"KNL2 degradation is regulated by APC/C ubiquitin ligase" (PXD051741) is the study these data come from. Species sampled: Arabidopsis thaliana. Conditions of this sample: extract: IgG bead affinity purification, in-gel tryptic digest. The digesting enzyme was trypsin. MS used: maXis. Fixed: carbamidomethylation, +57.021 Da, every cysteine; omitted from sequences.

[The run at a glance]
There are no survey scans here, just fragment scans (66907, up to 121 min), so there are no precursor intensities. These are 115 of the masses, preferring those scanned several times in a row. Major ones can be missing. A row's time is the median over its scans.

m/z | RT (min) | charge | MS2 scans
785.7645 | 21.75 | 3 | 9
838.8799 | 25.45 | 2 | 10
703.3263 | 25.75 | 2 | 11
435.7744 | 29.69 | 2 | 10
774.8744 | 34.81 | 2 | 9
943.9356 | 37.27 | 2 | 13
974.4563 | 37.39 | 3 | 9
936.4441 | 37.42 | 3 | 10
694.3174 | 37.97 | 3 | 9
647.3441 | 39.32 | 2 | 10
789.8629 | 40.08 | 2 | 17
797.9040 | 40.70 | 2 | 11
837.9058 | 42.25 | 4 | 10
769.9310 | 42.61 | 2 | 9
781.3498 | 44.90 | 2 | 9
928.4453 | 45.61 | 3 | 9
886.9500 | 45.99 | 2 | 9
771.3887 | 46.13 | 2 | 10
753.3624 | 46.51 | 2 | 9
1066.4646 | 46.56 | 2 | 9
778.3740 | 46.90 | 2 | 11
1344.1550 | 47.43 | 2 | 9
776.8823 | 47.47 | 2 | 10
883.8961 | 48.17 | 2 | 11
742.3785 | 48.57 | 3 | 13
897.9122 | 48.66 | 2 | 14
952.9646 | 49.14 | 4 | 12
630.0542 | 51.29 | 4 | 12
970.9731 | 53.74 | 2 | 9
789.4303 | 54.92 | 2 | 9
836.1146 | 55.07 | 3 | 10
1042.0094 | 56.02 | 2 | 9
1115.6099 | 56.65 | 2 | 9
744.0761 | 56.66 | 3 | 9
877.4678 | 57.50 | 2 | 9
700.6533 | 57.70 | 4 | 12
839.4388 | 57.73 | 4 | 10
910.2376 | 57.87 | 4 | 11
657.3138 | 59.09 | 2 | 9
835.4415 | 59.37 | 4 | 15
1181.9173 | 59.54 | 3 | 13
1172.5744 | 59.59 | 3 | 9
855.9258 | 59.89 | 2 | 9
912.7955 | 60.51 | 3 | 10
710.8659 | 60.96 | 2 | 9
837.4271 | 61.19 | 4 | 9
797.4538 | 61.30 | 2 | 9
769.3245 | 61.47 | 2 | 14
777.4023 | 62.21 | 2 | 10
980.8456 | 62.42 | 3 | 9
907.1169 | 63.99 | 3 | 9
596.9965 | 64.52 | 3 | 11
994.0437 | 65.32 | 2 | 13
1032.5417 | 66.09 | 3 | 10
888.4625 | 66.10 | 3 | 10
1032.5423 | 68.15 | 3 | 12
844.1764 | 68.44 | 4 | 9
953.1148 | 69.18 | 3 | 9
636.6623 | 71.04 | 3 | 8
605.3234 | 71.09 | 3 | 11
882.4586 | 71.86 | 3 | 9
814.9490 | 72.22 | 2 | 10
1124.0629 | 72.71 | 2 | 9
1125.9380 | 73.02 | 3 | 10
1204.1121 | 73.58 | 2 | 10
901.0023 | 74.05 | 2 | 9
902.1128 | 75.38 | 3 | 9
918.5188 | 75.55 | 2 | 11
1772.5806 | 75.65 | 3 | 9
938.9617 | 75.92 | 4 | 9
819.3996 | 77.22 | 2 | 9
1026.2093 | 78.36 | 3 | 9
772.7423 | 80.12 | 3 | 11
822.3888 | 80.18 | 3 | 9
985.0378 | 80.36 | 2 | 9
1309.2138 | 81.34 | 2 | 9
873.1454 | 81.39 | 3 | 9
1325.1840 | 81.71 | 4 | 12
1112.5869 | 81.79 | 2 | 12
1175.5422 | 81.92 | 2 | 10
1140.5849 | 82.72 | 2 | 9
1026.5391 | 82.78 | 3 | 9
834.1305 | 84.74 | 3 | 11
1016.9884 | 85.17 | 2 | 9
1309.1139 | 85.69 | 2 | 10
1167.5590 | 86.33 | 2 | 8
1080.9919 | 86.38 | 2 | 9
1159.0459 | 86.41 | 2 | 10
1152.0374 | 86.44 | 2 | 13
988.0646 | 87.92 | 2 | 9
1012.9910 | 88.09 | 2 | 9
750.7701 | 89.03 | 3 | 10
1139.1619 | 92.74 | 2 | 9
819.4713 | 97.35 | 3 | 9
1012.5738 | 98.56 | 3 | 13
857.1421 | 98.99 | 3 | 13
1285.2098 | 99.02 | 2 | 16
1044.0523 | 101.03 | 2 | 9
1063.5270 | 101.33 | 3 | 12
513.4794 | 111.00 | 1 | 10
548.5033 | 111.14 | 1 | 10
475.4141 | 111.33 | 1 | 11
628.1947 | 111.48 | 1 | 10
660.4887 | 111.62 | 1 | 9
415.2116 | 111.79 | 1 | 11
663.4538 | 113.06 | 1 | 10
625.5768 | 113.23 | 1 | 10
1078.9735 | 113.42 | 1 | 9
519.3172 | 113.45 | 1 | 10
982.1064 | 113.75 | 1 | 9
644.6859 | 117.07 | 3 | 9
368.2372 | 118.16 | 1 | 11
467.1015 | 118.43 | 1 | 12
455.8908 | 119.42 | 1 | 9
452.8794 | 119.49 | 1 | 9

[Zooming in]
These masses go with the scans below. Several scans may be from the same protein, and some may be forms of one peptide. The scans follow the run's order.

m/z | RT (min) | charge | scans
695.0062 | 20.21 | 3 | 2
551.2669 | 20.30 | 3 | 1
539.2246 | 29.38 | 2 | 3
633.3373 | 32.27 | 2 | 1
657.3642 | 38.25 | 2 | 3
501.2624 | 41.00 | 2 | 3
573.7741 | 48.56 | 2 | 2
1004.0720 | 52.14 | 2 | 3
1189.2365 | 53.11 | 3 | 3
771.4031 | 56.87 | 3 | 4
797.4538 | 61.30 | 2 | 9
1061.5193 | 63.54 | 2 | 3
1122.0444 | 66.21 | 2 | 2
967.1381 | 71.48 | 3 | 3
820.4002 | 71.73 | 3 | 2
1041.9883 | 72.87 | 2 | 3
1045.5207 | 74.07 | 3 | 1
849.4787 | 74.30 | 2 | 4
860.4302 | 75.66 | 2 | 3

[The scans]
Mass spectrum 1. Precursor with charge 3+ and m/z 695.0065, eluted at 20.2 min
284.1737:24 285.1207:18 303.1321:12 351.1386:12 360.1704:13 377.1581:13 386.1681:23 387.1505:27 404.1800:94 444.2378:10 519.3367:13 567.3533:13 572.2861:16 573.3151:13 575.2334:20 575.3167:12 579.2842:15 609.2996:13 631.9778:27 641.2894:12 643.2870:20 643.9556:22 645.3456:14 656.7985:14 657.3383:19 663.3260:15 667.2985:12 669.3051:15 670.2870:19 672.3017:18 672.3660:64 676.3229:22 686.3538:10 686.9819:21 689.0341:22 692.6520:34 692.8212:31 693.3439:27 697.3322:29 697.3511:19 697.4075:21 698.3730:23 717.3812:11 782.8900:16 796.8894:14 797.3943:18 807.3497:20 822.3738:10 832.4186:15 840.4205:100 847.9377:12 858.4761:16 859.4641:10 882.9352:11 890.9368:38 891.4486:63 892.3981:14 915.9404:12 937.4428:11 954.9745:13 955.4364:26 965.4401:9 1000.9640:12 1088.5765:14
Annotation: y2 +HK (284.1737), y6 (672.3660), y8 +SV (858.4761), y17^2 (840.4205), y18^2 +T (890.9368), y19^2 +Q (954.9745), b3 +SSQ (303.1321), b4 +T (404.1800), b14^2 (656.7985), y12-NH3^2 (579.2842), y16-H2O^2 (782.8900), b3-H2O (285.1207), b4-H2O (386.1681), b4-NH3 (387.1505), b7-H2O (667.2985), b9-NH3 (892.3981), b15-H2O^2 (697.3322)
Sequence: SSQTPSPSHSASASVTSSLHK, 90%
Protein: Histone acetyltransferase GCN5 (HAG1, Q9AR19)

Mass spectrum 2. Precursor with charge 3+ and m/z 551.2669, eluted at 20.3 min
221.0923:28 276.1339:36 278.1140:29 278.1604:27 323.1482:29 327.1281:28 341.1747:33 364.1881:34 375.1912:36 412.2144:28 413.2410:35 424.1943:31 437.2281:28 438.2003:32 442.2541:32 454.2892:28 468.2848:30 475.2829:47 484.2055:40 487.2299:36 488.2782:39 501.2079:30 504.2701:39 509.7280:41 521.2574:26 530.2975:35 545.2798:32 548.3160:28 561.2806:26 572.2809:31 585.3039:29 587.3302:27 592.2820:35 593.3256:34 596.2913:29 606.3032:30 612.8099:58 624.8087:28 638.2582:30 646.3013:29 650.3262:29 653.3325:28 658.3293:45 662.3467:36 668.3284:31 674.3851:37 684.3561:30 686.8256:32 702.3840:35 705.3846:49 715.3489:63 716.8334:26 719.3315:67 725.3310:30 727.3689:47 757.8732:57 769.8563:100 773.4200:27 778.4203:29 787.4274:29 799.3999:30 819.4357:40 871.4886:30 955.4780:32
Annotation: y4 (475.2829), y6 +HD (727.3689), y6^2 (364.1881), y8 +VE (955.4780), y12^2 (719.3315), y13^2 +T (769.8563)
Sequence: LTNAHCVEHDTQVK, 75%; or none of these, 25%
Protein: Protease Do-like 2, chloroplastic (DEGP2, O82261), if the peptide is right

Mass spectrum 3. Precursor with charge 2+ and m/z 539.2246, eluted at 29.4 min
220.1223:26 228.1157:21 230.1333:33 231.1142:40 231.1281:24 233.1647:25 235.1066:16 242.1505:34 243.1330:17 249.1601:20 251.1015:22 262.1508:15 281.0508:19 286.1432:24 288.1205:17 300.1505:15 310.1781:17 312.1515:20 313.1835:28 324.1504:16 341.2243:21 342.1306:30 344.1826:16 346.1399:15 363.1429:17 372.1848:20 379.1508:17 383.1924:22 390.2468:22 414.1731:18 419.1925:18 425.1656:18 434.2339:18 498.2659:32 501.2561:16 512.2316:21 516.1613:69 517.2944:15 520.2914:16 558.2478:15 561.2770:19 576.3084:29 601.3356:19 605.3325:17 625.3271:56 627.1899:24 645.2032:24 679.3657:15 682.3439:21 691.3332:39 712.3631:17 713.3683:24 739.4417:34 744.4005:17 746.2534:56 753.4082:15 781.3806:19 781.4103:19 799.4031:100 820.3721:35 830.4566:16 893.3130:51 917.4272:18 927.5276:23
Annotation: -
Sequence: unidentified

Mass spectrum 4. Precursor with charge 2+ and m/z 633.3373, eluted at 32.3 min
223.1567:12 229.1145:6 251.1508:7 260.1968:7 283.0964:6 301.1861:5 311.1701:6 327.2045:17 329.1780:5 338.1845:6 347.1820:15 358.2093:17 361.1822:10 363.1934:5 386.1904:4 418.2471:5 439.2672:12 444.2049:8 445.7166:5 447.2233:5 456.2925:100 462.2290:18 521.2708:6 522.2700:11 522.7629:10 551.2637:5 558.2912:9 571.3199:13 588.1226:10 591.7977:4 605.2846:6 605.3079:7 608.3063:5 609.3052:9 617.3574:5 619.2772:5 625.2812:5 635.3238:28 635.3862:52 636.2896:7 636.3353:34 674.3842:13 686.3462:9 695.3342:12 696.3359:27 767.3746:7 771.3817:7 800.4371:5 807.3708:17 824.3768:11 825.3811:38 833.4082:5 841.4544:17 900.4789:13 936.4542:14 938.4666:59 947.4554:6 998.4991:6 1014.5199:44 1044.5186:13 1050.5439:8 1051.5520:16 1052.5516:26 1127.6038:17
Annotation: -
Sequence: no confident match
Seems to contain ions of: NVIIESSYGGPK/2 at m/z 632.33, with y3 (301.1861), b3 (327.2045), y4 (358.2093), y5 (521.2708), y6 (608.3063), y7 (695.3342), y8 (824.3768), y10 (1050.5439)

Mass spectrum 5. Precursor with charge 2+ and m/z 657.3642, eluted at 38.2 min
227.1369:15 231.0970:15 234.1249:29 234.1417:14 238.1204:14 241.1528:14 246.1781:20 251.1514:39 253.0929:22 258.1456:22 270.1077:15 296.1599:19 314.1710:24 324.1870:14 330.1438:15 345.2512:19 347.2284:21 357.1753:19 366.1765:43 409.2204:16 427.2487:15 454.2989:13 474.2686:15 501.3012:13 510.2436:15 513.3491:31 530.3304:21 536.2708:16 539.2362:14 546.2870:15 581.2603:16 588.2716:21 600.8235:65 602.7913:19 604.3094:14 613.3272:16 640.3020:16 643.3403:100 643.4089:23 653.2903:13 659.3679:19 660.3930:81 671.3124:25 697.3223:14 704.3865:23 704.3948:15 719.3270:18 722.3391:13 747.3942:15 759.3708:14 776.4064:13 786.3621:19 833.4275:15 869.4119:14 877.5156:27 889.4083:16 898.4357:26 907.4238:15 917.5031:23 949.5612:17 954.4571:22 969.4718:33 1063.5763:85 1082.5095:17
Annotation: y2 +VK (246.1781), y3 +V (345.2512), y5 +NA (530.3304), y6 +L (643.4089), y8 +SF (877.5156), y10 +DA (1063.5763), y11^2 +H (600.8235), b2 +IH (251.1514), b3 +D (366.1765), b6 +ASF (671.3124), b8 +LN (898.4357), b9 +A (969.4718)
Sequence: IHDASFLNAVVK, 99%
Protein: Protease Do-like 2, chloroplastic (DEGP2, O82261)

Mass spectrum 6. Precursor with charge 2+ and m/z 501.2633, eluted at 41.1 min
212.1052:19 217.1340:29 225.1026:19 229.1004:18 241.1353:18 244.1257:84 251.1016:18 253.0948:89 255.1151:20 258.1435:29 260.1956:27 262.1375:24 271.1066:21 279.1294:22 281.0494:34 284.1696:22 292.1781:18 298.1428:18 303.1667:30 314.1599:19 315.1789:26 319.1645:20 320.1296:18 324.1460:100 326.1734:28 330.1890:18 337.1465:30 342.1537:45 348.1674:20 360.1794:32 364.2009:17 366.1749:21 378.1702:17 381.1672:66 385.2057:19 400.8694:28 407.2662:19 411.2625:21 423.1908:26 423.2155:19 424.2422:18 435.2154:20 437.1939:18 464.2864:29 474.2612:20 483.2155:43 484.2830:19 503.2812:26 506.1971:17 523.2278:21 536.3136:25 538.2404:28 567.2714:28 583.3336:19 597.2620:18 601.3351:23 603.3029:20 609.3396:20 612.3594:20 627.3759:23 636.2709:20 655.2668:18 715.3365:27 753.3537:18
Annotation: y2 +IK (260.1956), y3 +F (407.2662), y4 +G (464.2864), y5 +H (601.3351), b4 (538.2404)
Sequence: DVWHGFIK, 90%
Protein: Histone acetyltransferase GCN5 (HAG1, Q9AR19)

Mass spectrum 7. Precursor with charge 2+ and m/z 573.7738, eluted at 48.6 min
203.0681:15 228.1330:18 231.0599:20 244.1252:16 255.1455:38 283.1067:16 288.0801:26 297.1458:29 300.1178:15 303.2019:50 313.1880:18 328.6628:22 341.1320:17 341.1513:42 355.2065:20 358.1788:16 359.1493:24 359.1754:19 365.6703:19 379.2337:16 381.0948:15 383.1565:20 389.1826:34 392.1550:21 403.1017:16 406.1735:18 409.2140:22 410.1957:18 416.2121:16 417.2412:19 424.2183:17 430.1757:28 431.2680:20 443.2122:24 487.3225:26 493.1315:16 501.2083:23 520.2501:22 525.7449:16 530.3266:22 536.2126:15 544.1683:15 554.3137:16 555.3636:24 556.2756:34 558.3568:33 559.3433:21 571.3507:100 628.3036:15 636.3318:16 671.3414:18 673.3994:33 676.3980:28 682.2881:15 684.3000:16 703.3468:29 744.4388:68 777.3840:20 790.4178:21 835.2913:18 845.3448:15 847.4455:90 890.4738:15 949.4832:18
Annotation: y3 +GVK (303.2019), y5 +AI (487.3225), y6 +A (558.3568), y7 +W (744.4388), b2 +DD (231.0599), b3 +G (288.0801), b4 +D (403.1017), a2 (203.0681)
Sequence: DDGDWAAIGVK, 99%
Protein: Ubiquitin carboxyl-terminal hydrolase 6 (UBP6, Q949Y0)

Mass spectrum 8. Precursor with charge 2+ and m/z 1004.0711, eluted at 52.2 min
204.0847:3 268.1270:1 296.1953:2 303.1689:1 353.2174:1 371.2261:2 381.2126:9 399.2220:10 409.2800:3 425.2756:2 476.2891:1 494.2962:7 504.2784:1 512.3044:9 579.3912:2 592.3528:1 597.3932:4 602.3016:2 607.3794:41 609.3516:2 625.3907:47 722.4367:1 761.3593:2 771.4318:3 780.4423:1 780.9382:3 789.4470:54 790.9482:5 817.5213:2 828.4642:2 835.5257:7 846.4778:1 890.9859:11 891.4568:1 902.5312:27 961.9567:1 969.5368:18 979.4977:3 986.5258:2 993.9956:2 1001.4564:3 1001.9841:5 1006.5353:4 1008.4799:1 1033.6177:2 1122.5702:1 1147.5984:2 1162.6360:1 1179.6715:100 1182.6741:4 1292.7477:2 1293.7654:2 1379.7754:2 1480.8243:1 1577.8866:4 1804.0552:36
Annotation: -
Sequence: unknown

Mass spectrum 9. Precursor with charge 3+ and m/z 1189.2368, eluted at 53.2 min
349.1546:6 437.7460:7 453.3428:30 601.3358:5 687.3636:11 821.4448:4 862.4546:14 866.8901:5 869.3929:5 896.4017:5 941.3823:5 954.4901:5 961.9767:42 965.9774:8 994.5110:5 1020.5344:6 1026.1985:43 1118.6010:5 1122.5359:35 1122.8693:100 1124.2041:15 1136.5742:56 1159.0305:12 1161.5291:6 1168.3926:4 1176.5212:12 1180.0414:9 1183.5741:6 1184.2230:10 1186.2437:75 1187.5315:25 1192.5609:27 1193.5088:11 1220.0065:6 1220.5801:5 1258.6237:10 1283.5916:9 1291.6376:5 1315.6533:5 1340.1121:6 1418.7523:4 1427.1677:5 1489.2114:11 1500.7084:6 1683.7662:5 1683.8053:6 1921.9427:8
Annotation: -
Sequence: unassigned

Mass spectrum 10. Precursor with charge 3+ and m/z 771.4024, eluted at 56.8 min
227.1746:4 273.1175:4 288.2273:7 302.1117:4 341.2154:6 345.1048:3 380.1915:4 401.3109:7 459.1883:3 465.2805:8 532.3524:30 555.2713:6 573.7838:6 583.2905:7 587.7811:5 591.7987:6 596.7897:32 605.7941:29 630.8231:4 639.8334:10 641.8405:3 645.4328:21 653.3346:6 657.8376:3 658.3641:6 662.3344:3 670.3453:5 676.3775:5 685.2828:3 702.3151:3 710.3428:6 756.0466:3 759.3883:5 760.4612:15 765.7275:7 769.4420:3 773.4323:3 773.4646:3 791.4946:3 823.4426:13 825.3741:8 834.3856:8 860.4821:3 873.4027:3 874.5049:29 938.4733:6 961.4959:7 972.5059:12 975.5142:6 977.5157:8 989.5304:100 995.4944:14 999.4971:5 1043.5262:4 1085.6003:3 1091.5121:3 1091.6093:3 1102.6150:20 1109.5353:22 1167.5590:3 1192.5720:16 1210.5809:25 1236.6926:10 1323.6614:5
Annotation: -
Sequence: unidentified

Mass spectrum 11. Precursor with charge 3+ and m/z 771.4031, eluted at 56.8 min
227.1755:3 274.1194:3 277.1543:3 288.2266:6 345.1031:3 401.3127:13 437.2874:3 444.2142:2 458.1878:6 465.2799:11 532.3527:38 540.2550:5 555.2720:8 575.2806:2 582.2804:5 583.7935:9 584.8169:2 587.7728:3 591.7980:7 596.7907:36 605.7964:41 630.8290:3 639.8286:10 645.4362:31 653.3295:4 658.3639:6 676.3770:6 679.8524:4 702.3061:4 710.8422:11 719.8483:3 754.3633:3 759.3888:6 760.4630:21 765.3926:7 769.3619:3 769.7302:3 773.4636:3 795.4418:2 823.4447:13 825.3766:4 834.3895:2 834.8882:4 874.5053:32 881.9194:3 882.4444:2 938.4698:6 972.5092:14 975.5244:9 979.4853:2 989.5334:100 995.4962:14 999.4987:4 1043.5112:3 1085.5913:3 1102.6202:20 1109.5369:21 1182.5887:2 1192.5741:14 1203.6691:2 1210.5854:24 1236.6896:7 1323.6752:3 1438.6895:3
Annotation: -
Sequence: no reliable match

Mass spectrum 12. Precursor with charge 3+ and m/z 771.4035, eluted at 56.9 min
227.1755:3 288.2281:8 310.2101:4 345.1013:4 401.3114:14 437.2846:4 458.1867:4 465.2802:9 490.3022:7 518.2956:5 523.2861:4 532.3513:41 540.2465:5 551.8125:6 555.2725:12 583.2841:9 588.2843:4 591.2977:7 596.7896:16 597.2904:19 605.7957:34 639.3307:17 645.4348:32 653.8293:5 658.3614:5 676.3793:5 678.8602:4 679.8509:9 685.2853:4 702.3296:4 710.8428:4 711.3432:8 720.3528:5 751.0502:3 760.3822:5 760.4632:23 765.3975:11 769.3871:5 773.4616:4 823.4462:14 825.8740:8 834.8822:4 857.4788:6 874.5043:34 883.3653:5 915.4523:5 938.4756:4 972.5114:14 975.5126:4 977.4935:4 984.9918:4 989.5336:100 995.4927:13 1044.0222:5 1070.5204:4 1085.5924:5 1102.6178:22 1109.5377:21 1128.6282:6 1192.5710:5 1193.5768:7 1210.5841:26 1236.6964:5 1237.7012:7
Annotation: -
Sequence: no confident match

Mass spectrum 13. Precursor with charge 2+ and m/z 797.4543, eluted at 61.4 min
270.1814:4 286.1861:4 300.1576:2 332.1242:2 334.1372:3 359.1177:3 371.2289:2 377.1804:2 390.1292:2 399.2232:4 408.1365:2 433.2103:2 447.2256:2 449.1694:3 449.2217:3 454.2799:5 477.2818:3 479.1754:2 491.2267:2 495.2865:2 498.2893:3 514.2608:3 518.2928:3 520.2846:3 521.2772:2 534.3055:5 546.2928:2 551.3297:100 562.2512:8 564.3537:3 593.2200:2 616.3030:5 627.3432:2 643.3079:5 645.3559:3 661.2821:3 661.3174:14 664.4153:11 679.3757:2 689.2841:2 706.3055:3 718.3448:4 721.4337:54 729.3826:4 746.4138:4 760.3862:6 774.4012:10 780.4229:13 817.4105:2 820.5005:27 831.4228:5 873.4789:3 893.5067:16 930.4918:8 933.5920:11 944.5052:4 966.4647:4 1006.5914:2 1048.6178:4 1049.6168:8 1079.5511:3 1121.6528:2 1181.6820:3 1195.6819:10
Annotation: -
Sequence: unknown

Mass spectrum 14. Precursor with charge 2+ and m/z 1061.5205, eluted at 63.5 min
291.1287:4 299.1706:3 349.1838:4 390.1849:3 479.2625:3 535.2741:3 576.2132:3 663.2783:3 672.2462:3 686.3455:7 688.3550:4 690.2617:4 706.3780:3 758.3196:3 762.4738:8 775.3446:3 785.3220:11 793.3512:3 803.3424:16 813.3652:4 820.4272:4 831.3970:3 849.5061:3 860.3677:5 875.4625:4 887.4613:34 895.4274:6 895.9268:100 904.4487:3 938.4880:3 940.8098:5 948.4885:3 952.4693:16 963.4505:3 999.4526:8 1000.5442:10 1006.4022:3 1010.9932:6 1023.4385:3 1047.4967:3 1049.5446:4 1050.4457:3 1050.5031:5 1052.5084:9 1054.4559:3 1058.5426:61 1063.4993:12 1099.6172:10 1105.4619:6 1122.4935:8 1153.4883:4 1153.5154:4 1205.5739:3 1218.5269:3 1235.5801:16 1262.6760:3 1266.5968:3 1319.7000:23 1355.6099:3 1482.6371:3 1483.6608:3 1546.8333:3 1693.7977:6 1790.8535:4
Annotation: y3 +SHF (390.1849), y8 (887.4613), y9 +I (1000.5442), y10 +V (1099.6172), y11 +Y (1262.6760), y12 +G (1319.7000), y14 +NI (1546.8333), b5 (576.2132), b6 +N (690.2617), b7 +I (803.3424), b8 +G (860.3677), b9 +Y (1023.4385), b10 +V (1122.4935), b11 +I (1235.5801), b6-H2O (672.2462), b7-H2O (785.3220), b9-NH3 (1006.4022), b10-NH3 (1105.4619), a7 (775.3446), parent-H2O^2 (1052.5084)
Sequence: SEETENIGYVIPTTVVSHF, 90%
Protein: Protease Do-like 2, chloroplastic (DEGP2, O82261)

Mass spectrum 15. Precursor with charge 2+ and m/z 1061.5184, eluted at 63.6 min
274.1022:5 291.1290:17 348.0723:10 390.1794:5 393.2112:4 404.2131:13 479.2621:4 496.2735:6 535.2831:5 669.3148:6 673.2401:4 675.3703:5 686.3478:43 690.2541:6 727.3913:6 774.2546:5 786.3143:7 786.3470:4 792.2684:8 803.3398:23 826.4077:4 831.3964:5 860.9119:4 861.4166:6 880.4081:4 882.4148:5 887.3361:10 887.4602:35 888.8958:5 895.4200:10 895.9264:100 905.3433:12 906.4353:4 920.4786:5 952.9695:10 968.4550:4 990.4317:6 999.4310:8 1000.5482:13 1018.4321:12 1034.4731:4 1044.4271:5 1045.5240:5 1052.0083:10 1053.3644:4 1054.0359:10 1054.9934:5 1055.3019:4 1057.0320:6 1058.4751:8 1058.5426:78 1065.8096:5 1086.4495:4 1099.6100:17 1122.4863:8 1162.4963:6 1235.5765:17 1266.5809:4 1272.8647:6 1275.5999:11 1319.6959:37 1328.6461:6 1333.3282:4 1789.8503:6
The same precursor as scan 14 and at about the same time. The peaks in common include that scan's b7, b10, b11, y3, y8, y9, y10 and y12.
Annotation: y3 +SHF (390.1794), y8 (887.4602), y9 +I (1000.5482), y10 +V (1099.6100), y12 +GY (1319.6959), b6 (690.2541), b7 +I (803.3398), b10 +GYV (1122.4863), b11 +I (1235.5765), b7-NH3 (786.3143)
Sequence: SEETENIGYVIPTTVVSHF, 90%
Protein: Protease Do-like 2, chloroplastic (DEGP2, O82261)

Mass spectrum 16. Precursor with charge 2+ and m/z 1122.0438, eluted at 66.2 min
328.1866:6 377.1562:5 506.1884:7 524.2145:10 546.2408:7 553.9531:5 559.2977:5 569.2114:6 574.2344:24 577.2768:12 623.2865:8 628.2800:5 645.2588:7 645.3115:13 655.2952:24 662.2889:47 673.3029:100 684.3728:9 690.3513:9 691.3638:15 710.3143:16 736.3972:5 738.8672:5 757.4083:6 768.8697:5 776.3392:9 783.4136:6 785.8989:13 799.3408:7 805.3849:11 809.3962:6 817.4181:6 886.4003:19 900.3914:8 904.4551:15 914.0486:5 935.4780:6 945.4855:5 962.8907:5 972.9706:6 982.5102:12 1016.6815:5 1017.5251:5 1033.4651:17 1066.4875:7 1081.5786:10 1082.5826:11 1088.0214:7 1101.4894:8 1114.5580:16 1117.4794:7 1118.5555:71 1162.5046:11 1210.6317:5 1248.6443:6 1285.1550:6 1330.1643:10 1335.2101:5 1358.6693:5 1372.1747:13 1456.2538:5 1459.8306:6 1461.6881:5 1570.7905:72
Annotation: y8 (886.4003), y9 +F (1033.4651), y10 +E (1162.5046), y14 (1570.7905), y14^2 (785.8989), b5 (574.2344), b6 +V (673.3029), b9 +PVL (982.5102), b10 +V (1081.5786), b11 +E (1210.6317), b6-H2O (655.2952), a5 (546.2408), a6 (645.3115), b10 M+1 (1082.5826)
Sequence: ESDELVPVLVEFPNQAEGDR, 90%
Protein: Regulator of chromosome condensation (RCC1) family protein (C24_LOCUS21845, A0A5S9Y3Q2)

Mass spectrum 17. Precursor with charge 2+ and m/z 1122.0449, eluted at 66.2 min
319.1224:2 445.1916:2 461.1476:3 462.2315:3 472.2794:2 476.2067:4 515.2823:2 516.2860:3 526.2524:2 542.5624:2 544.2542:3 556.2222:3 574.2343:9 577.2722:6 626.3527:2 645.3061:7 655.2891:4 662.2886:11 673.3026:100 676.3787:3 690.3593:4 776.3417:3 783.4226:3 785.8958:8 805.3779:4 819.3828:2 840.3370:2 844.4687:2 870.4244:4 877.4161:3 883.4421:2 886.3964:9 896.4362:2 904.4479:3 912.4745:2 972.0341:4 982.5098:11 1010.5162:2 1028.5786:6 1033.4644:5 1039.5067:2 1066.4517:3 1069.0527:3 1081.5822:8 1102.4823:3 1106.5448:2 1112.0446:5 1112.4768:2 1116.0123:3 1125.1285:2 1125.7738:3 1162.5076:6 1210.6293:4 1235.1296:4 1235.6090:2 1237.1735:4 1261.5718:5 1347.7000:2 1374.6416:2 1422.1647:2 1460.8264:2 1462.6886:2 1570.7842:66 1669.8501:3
Same precursor as scan 16 and at about the same time. Recurring here: scan 16's b9, b10, b11, y8, y9, y10, y14 and y14^2.
Annotation: y4 (476.2067), y8 (886.3964), y9 +F (1033.4644), y10 +E (1162.5076), y11 +V (1261.5718), y12 +L (1374.6416), y14 +PV (1570.7842), y14^2 (785.8958), y15 +V (1669.8501), b4 (461.1476), b5 +L (574.2343), b6 +V (673.3026), b9 +PVL (982.5098), b10 +V (1081.5822), b11 +E (1210.6293), y16-NH3^2 (883.4421), b5-H2O (556.2222), b6-H2O (655.2891), a6 (645.3061), int. SDEL (445.1916)
Sequence: ESDELVPVLVEFPNQAEGDR, 90%
Protein: Regulator of chromosome condensation (RCC1) family protein (C24_LOCUS21845, A0A5S9Y3Q2)

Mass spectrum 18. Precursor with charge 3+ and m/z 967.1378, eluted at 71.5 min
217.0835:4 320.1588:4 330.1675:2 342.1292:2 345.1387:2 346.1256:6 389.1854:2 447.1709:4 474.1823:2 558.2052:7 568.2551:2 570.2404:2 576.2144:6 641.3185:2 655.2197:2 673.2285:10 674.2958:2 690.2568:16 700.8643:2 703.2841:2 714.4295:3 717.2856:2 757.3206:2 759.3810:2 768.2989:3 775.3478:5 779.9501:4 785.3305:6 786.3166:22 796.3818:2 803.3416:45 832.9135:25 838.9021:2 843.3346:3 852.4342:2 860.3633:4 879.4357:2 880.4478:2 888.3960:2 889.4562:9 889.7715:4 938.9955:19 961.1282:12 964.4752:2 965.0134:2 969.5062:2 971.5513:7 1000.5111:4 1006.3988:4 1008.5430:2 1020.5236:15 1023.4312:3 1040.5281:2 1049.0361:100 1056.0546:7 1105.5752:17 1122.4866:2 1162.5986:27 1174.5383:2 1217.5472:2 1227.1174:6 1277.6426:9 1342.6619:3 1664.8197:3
Against scan 14, the neutral mass is about 777.37 Da heavier. Shared peaks include that scan's b5, b6, b7, b8, b9 and b10. Moved by the same mass: that scan's y8 to 1664.8197 (y14 here).
Annotation: y6 (796.3818), y14 (1664.8197), y14^2 (832.9135), y15^2 +I (889.4562), y16^2 +V (938.9955), y17^2 +Y (1020.5236), y18^2 +G (1049.0361), y19^2 +I (1105.5752), y20^2 +N (1162.5986), y21^2 +E (1227.1174), y22^2 +T (1277.6426), b2 +SE (217.0835), b3 +E (346.1256), b4 +T (447.1709), b5 +E (576.2144), b6 +N (690.2568), b7 +I (803.3416), b8 +G (860.3633), b9 +Y (1023.4312), b10 +V (1122.4866), y15-H2O^2 (880.4478), y18-NH3^2 (1040.5281), b5-H2O (558.2052), b6-NH3 (673.2285), b7-H2O (785.3305), b7-NH3 (786.3166), b8-NH3 (843.3346), b9-NH3 (1006.3988), a7 (775.3478), parent-H2O^3 (961.1282), int. GYV (320.1588), int. LTD (330.1675), int. TEN (345.1387), int. ETEN (474.1823)
Sequence: SEETENIGYVIPTTVVSHFLTDYER, 90%
Protein: Protease Do-like 2, chloroplastic (DEGP2, O82261)

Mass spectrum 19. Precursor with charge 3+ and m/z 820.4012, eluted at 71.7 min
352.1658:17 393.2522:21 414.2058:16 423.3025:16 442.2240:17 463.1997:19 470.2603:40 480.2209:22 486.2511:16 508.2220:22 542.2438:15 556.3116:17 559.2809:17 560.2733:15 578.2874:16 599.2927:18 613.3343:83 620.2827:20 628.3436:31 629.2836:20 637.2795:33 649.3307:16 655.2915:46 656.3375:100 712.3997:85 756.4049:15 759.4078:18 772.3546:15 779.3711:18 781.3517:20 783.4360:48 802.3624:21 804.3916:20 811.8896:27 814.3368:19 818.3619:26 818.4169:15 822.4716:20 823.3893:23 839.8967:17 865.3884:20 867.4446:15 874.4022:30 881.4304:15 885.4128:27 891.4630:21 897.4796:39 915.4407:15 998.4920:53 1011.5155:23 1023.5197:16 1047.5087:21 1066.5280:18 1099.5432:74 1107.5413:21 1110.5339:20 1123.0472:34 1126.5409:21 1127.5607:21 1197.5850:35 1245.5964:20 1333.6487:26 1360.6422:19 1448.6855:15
Annotation: y3 +FVK (393.2522), y4 +Y (556.3116), y5 +G (613.3343), y6 +V (712.3997), y7 +A (783.4360), y8 +N (897.4796), y9 +N (1011.5155), y10 +D (1126.5409), y11 +A (1197.5850), y11^2 (599.2927), y12 +Y (1360.6422), y20^2 (1123.0472), b8 (885.4128), b9 +L (998.4920), b10 +T (1099.5432), b12 +YA (1333.6487), b13 +D (1448.6855), b16^2 +NNA (874.4022), y14-NH3^2 (779.3711), b16-H2O^2 (865.3884)
Sequence: DVDGLTHFLTYADNNAVGYFVK, 99%
Protein: Histone acetyltransferase GCN5 (HAG1, Q9AR19)

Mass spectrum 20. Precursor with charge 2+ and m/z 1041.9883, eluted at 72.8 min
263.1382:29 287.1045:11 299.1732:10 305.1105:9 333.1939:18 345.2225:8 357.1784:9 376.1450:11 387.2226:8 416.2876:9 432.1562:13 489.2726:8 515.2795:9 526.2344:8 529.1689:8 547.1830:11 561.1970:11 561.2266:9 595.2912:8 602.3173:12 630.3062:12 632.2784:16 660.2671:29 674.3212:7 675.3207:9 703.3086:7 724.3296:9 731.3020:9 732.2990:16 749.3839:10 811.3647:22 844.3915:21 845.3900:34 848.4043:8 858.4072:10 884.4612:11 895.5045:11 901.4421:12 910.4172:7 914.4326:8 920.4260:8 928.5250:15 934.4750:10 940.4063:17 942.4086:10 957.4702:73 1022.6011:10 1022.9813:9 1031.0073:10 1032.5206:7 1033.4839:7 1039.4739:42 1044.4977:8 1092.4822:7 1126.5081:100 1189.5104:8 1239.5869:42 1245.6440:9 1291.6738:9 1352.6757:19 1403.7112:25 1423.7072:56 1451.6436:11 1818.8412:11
Annotation: y2 +WK (333.1939), y4 +DF (595.2912), y5 +E (724.3296), y6 +S (811.3647), y7 +E (940.4063), y8 +V (1039.4739), y9 +S (1126.5081), y10 +L (1239.5869), y11 +L (1352.6757), y12 +A (1423.7072), b4 (432.1562), b5 +D (547.1830), b6 +I (660.2671), b7 +A (731.3020), b8 +L (844.3915), b9 +L (957.4702), b10 +S (1044.4977), b5-H2O (529.1689), a7 (703.3086), parent-NH3^2 (1033.4839)
Sequence: GVDCDIALLSVESEDFWK, 99%
Protein: Protease Do-like 2, chloroplastic (DEGP2, O82261)

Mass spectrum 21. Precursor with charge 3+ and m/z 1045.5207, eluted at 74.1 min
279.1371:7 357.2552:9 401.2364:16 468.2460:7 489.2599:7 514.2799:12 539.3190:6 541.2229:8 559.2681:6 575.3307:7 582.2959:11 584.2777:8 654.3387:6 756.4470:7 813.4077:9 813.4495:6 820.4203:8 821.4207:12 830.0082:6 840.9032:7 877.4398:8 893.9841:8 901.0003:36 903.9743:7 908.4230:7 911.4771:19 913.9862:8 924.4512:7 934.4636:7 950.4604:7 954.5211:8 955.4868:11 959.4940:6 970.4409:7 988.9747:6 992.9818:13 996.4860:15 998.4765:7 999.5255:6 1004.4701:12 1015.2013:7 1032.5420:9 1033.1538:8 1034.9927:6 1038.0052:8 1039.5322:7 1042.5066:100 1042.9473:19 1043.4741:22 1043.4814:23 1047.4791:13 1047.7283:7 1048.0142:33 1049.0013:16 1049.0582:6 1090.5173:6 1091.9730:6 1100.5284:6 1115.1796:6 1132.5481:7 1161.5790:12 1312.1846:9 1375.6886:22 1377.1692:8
Annotation: y8 (954.5211), y19^2 (1161.5790), y24^2 (1375.6886), b9 (813.4077), b7-H2O (582.2959), parent-H2O^3 (1039.5322)
Sequence: N[Deamidated]GVLGTGNVSDCYVPTLVFWPNELKPEK, 35%; or none of these, 65%
Protein: Regulator of chromosome condensation (RCC1) family protein (C24_LOCUS21845, A0A5S9Y3Q2), if the peptide is right

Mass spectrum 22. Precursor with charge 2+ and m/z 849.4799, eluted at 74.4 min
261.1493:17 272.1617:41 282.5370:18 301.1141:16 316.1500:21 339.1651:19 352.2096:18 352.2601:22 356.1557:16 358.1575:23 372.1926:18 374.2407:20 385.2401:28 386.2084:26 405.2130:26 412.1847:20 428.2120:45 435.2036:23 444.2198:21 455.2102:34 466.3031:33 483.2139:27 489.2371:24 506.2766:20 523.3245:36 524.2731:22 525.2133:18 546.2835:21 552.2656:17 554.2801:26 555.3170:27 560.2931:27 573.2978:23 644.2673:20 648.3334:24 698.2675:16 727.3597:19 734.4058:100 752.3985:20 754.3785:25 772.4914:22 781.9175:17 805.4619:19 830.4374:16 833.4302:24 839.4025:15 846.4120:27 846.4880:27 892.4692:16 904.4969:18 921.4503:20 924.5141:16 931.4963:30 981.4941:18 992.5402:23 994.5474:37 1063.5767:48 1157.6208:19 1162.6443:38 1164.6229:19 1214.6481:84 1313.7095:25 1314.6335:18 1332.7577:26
Annotation: y4 (524.2731), y6 +PL (734.4058), y8 +FI (994.5474), y9 +Y (1157.6208), y10 +G (1214.6481), y11 +V (1313.7095), b3 +SLA (272.1617), b4 +L (385.2401), b5-H2O (466.3031), b6-H2O (523.3245)
Sequence: SLALVGYFIPLYDVK, 99%
Protein: MACPF domain-containing protein CAD1 (CAD1, Q9C7N2)

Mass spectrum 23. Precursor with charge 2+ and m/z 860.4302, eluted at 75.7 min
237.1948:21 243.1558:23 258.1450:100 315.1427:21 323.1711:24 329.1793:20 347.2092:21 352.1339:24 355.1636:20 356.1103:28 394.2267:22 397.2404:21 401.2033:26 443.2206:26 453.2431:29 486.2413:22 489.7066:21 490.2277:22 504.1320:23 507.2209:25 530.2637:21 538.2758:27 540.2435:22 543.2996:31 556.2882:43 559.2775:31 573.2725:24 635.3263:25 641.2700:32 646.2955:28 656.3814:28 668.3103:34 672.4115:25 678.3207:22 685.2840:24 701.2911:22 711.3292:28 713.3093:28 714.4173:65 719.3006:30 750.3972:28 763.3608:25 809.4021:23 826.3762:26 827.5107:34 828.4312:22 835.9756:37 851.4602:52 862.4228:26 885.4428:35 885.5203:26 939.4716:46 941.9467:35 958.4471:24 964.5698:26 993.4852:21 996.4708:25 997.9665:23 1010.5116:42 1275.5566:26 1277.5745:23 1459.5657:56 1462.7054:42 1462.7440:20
Annotation: y12 (1462.7054), b3 +ASV (258.1450)
Sequence: ASVYIPVQNSEEEVR, 60%; or none of these, 40%
Protein: Protein CTR9 homolog (VIP6, B5X0I6), if the peptide is right

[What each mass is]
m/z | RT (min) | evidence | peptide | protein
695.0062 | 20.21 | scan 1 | SSQTPSPSHSASASVTSSLHK | HAG1
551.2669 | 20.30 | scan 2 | LTNAHCVEHDTQVK (uncertain) | DEGP2, if the peptide is right
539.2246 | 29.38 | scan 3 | no label | -
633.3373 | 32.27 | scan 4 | no label | -
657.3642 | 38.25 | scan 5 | IHDASFLNAVVK | DEGP2
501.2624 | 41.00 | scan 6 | DVWHGFIK | HAG1
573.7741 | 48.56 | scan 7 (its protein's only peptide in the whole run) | DDGDWAAIGVK | UBP6 (rests on one peptide)
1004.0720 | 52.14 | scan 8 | no label | -
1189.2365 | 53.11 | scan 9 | no label | -
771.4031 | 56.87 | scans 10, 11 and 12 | no label | -
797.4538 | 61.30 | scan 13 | no label | -
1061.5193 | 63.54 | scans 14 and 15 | SEETENIGYVIPTTVVSHF | DEGP2
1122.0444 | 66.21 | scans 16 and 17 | ESDELVPVLVEFPNQAEGDR | Regulator of chromosome condensation (RCC1) family protein (A0A5S9Y3Q2)
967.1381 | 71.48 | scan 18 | SEETENIGYVIPTTVVSHFLTDYER | DEGP2
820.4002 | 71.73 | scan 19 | DVDGLTHFLTYADNNAVGYFVK | HAG1
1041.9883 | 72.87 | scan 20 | GVDCDIALLSVESEDFWK | DEGP2
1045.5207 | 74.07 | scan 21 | N[Deamidated]GVLGTGNVSDCYVPTLVFWPNELKPEK (only a guess) | Regulator of chromosome condensation (RCC1) family protein (A0A5S9Y3Q2), if the peptide is right
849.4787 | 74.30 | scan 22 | SLALVGYFIPLYDVK | CAD1
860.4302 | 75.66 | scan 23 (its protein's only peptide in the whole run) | ASVYIPVQNSEEEVR (uncertain) | VIP6, if the peptide is right (rests on one peptide)

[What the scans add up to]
- Scans 1, 6 and 19: 3 peptides of Histone acetyltransferase GCN5 (HAG1, Q9AR19). These scans cover residues 16-36, 318-339 and 351-358 of its 568 residues.
- Scans 5, 14, 15, 18 and 20: 4 peptides of Protease Do-like 2, chloroplastic (DEGP2, O82261). These scans cover residues 109-120, 186-203 and 289-313 of its 607 residues. Scan 2 may belong here too.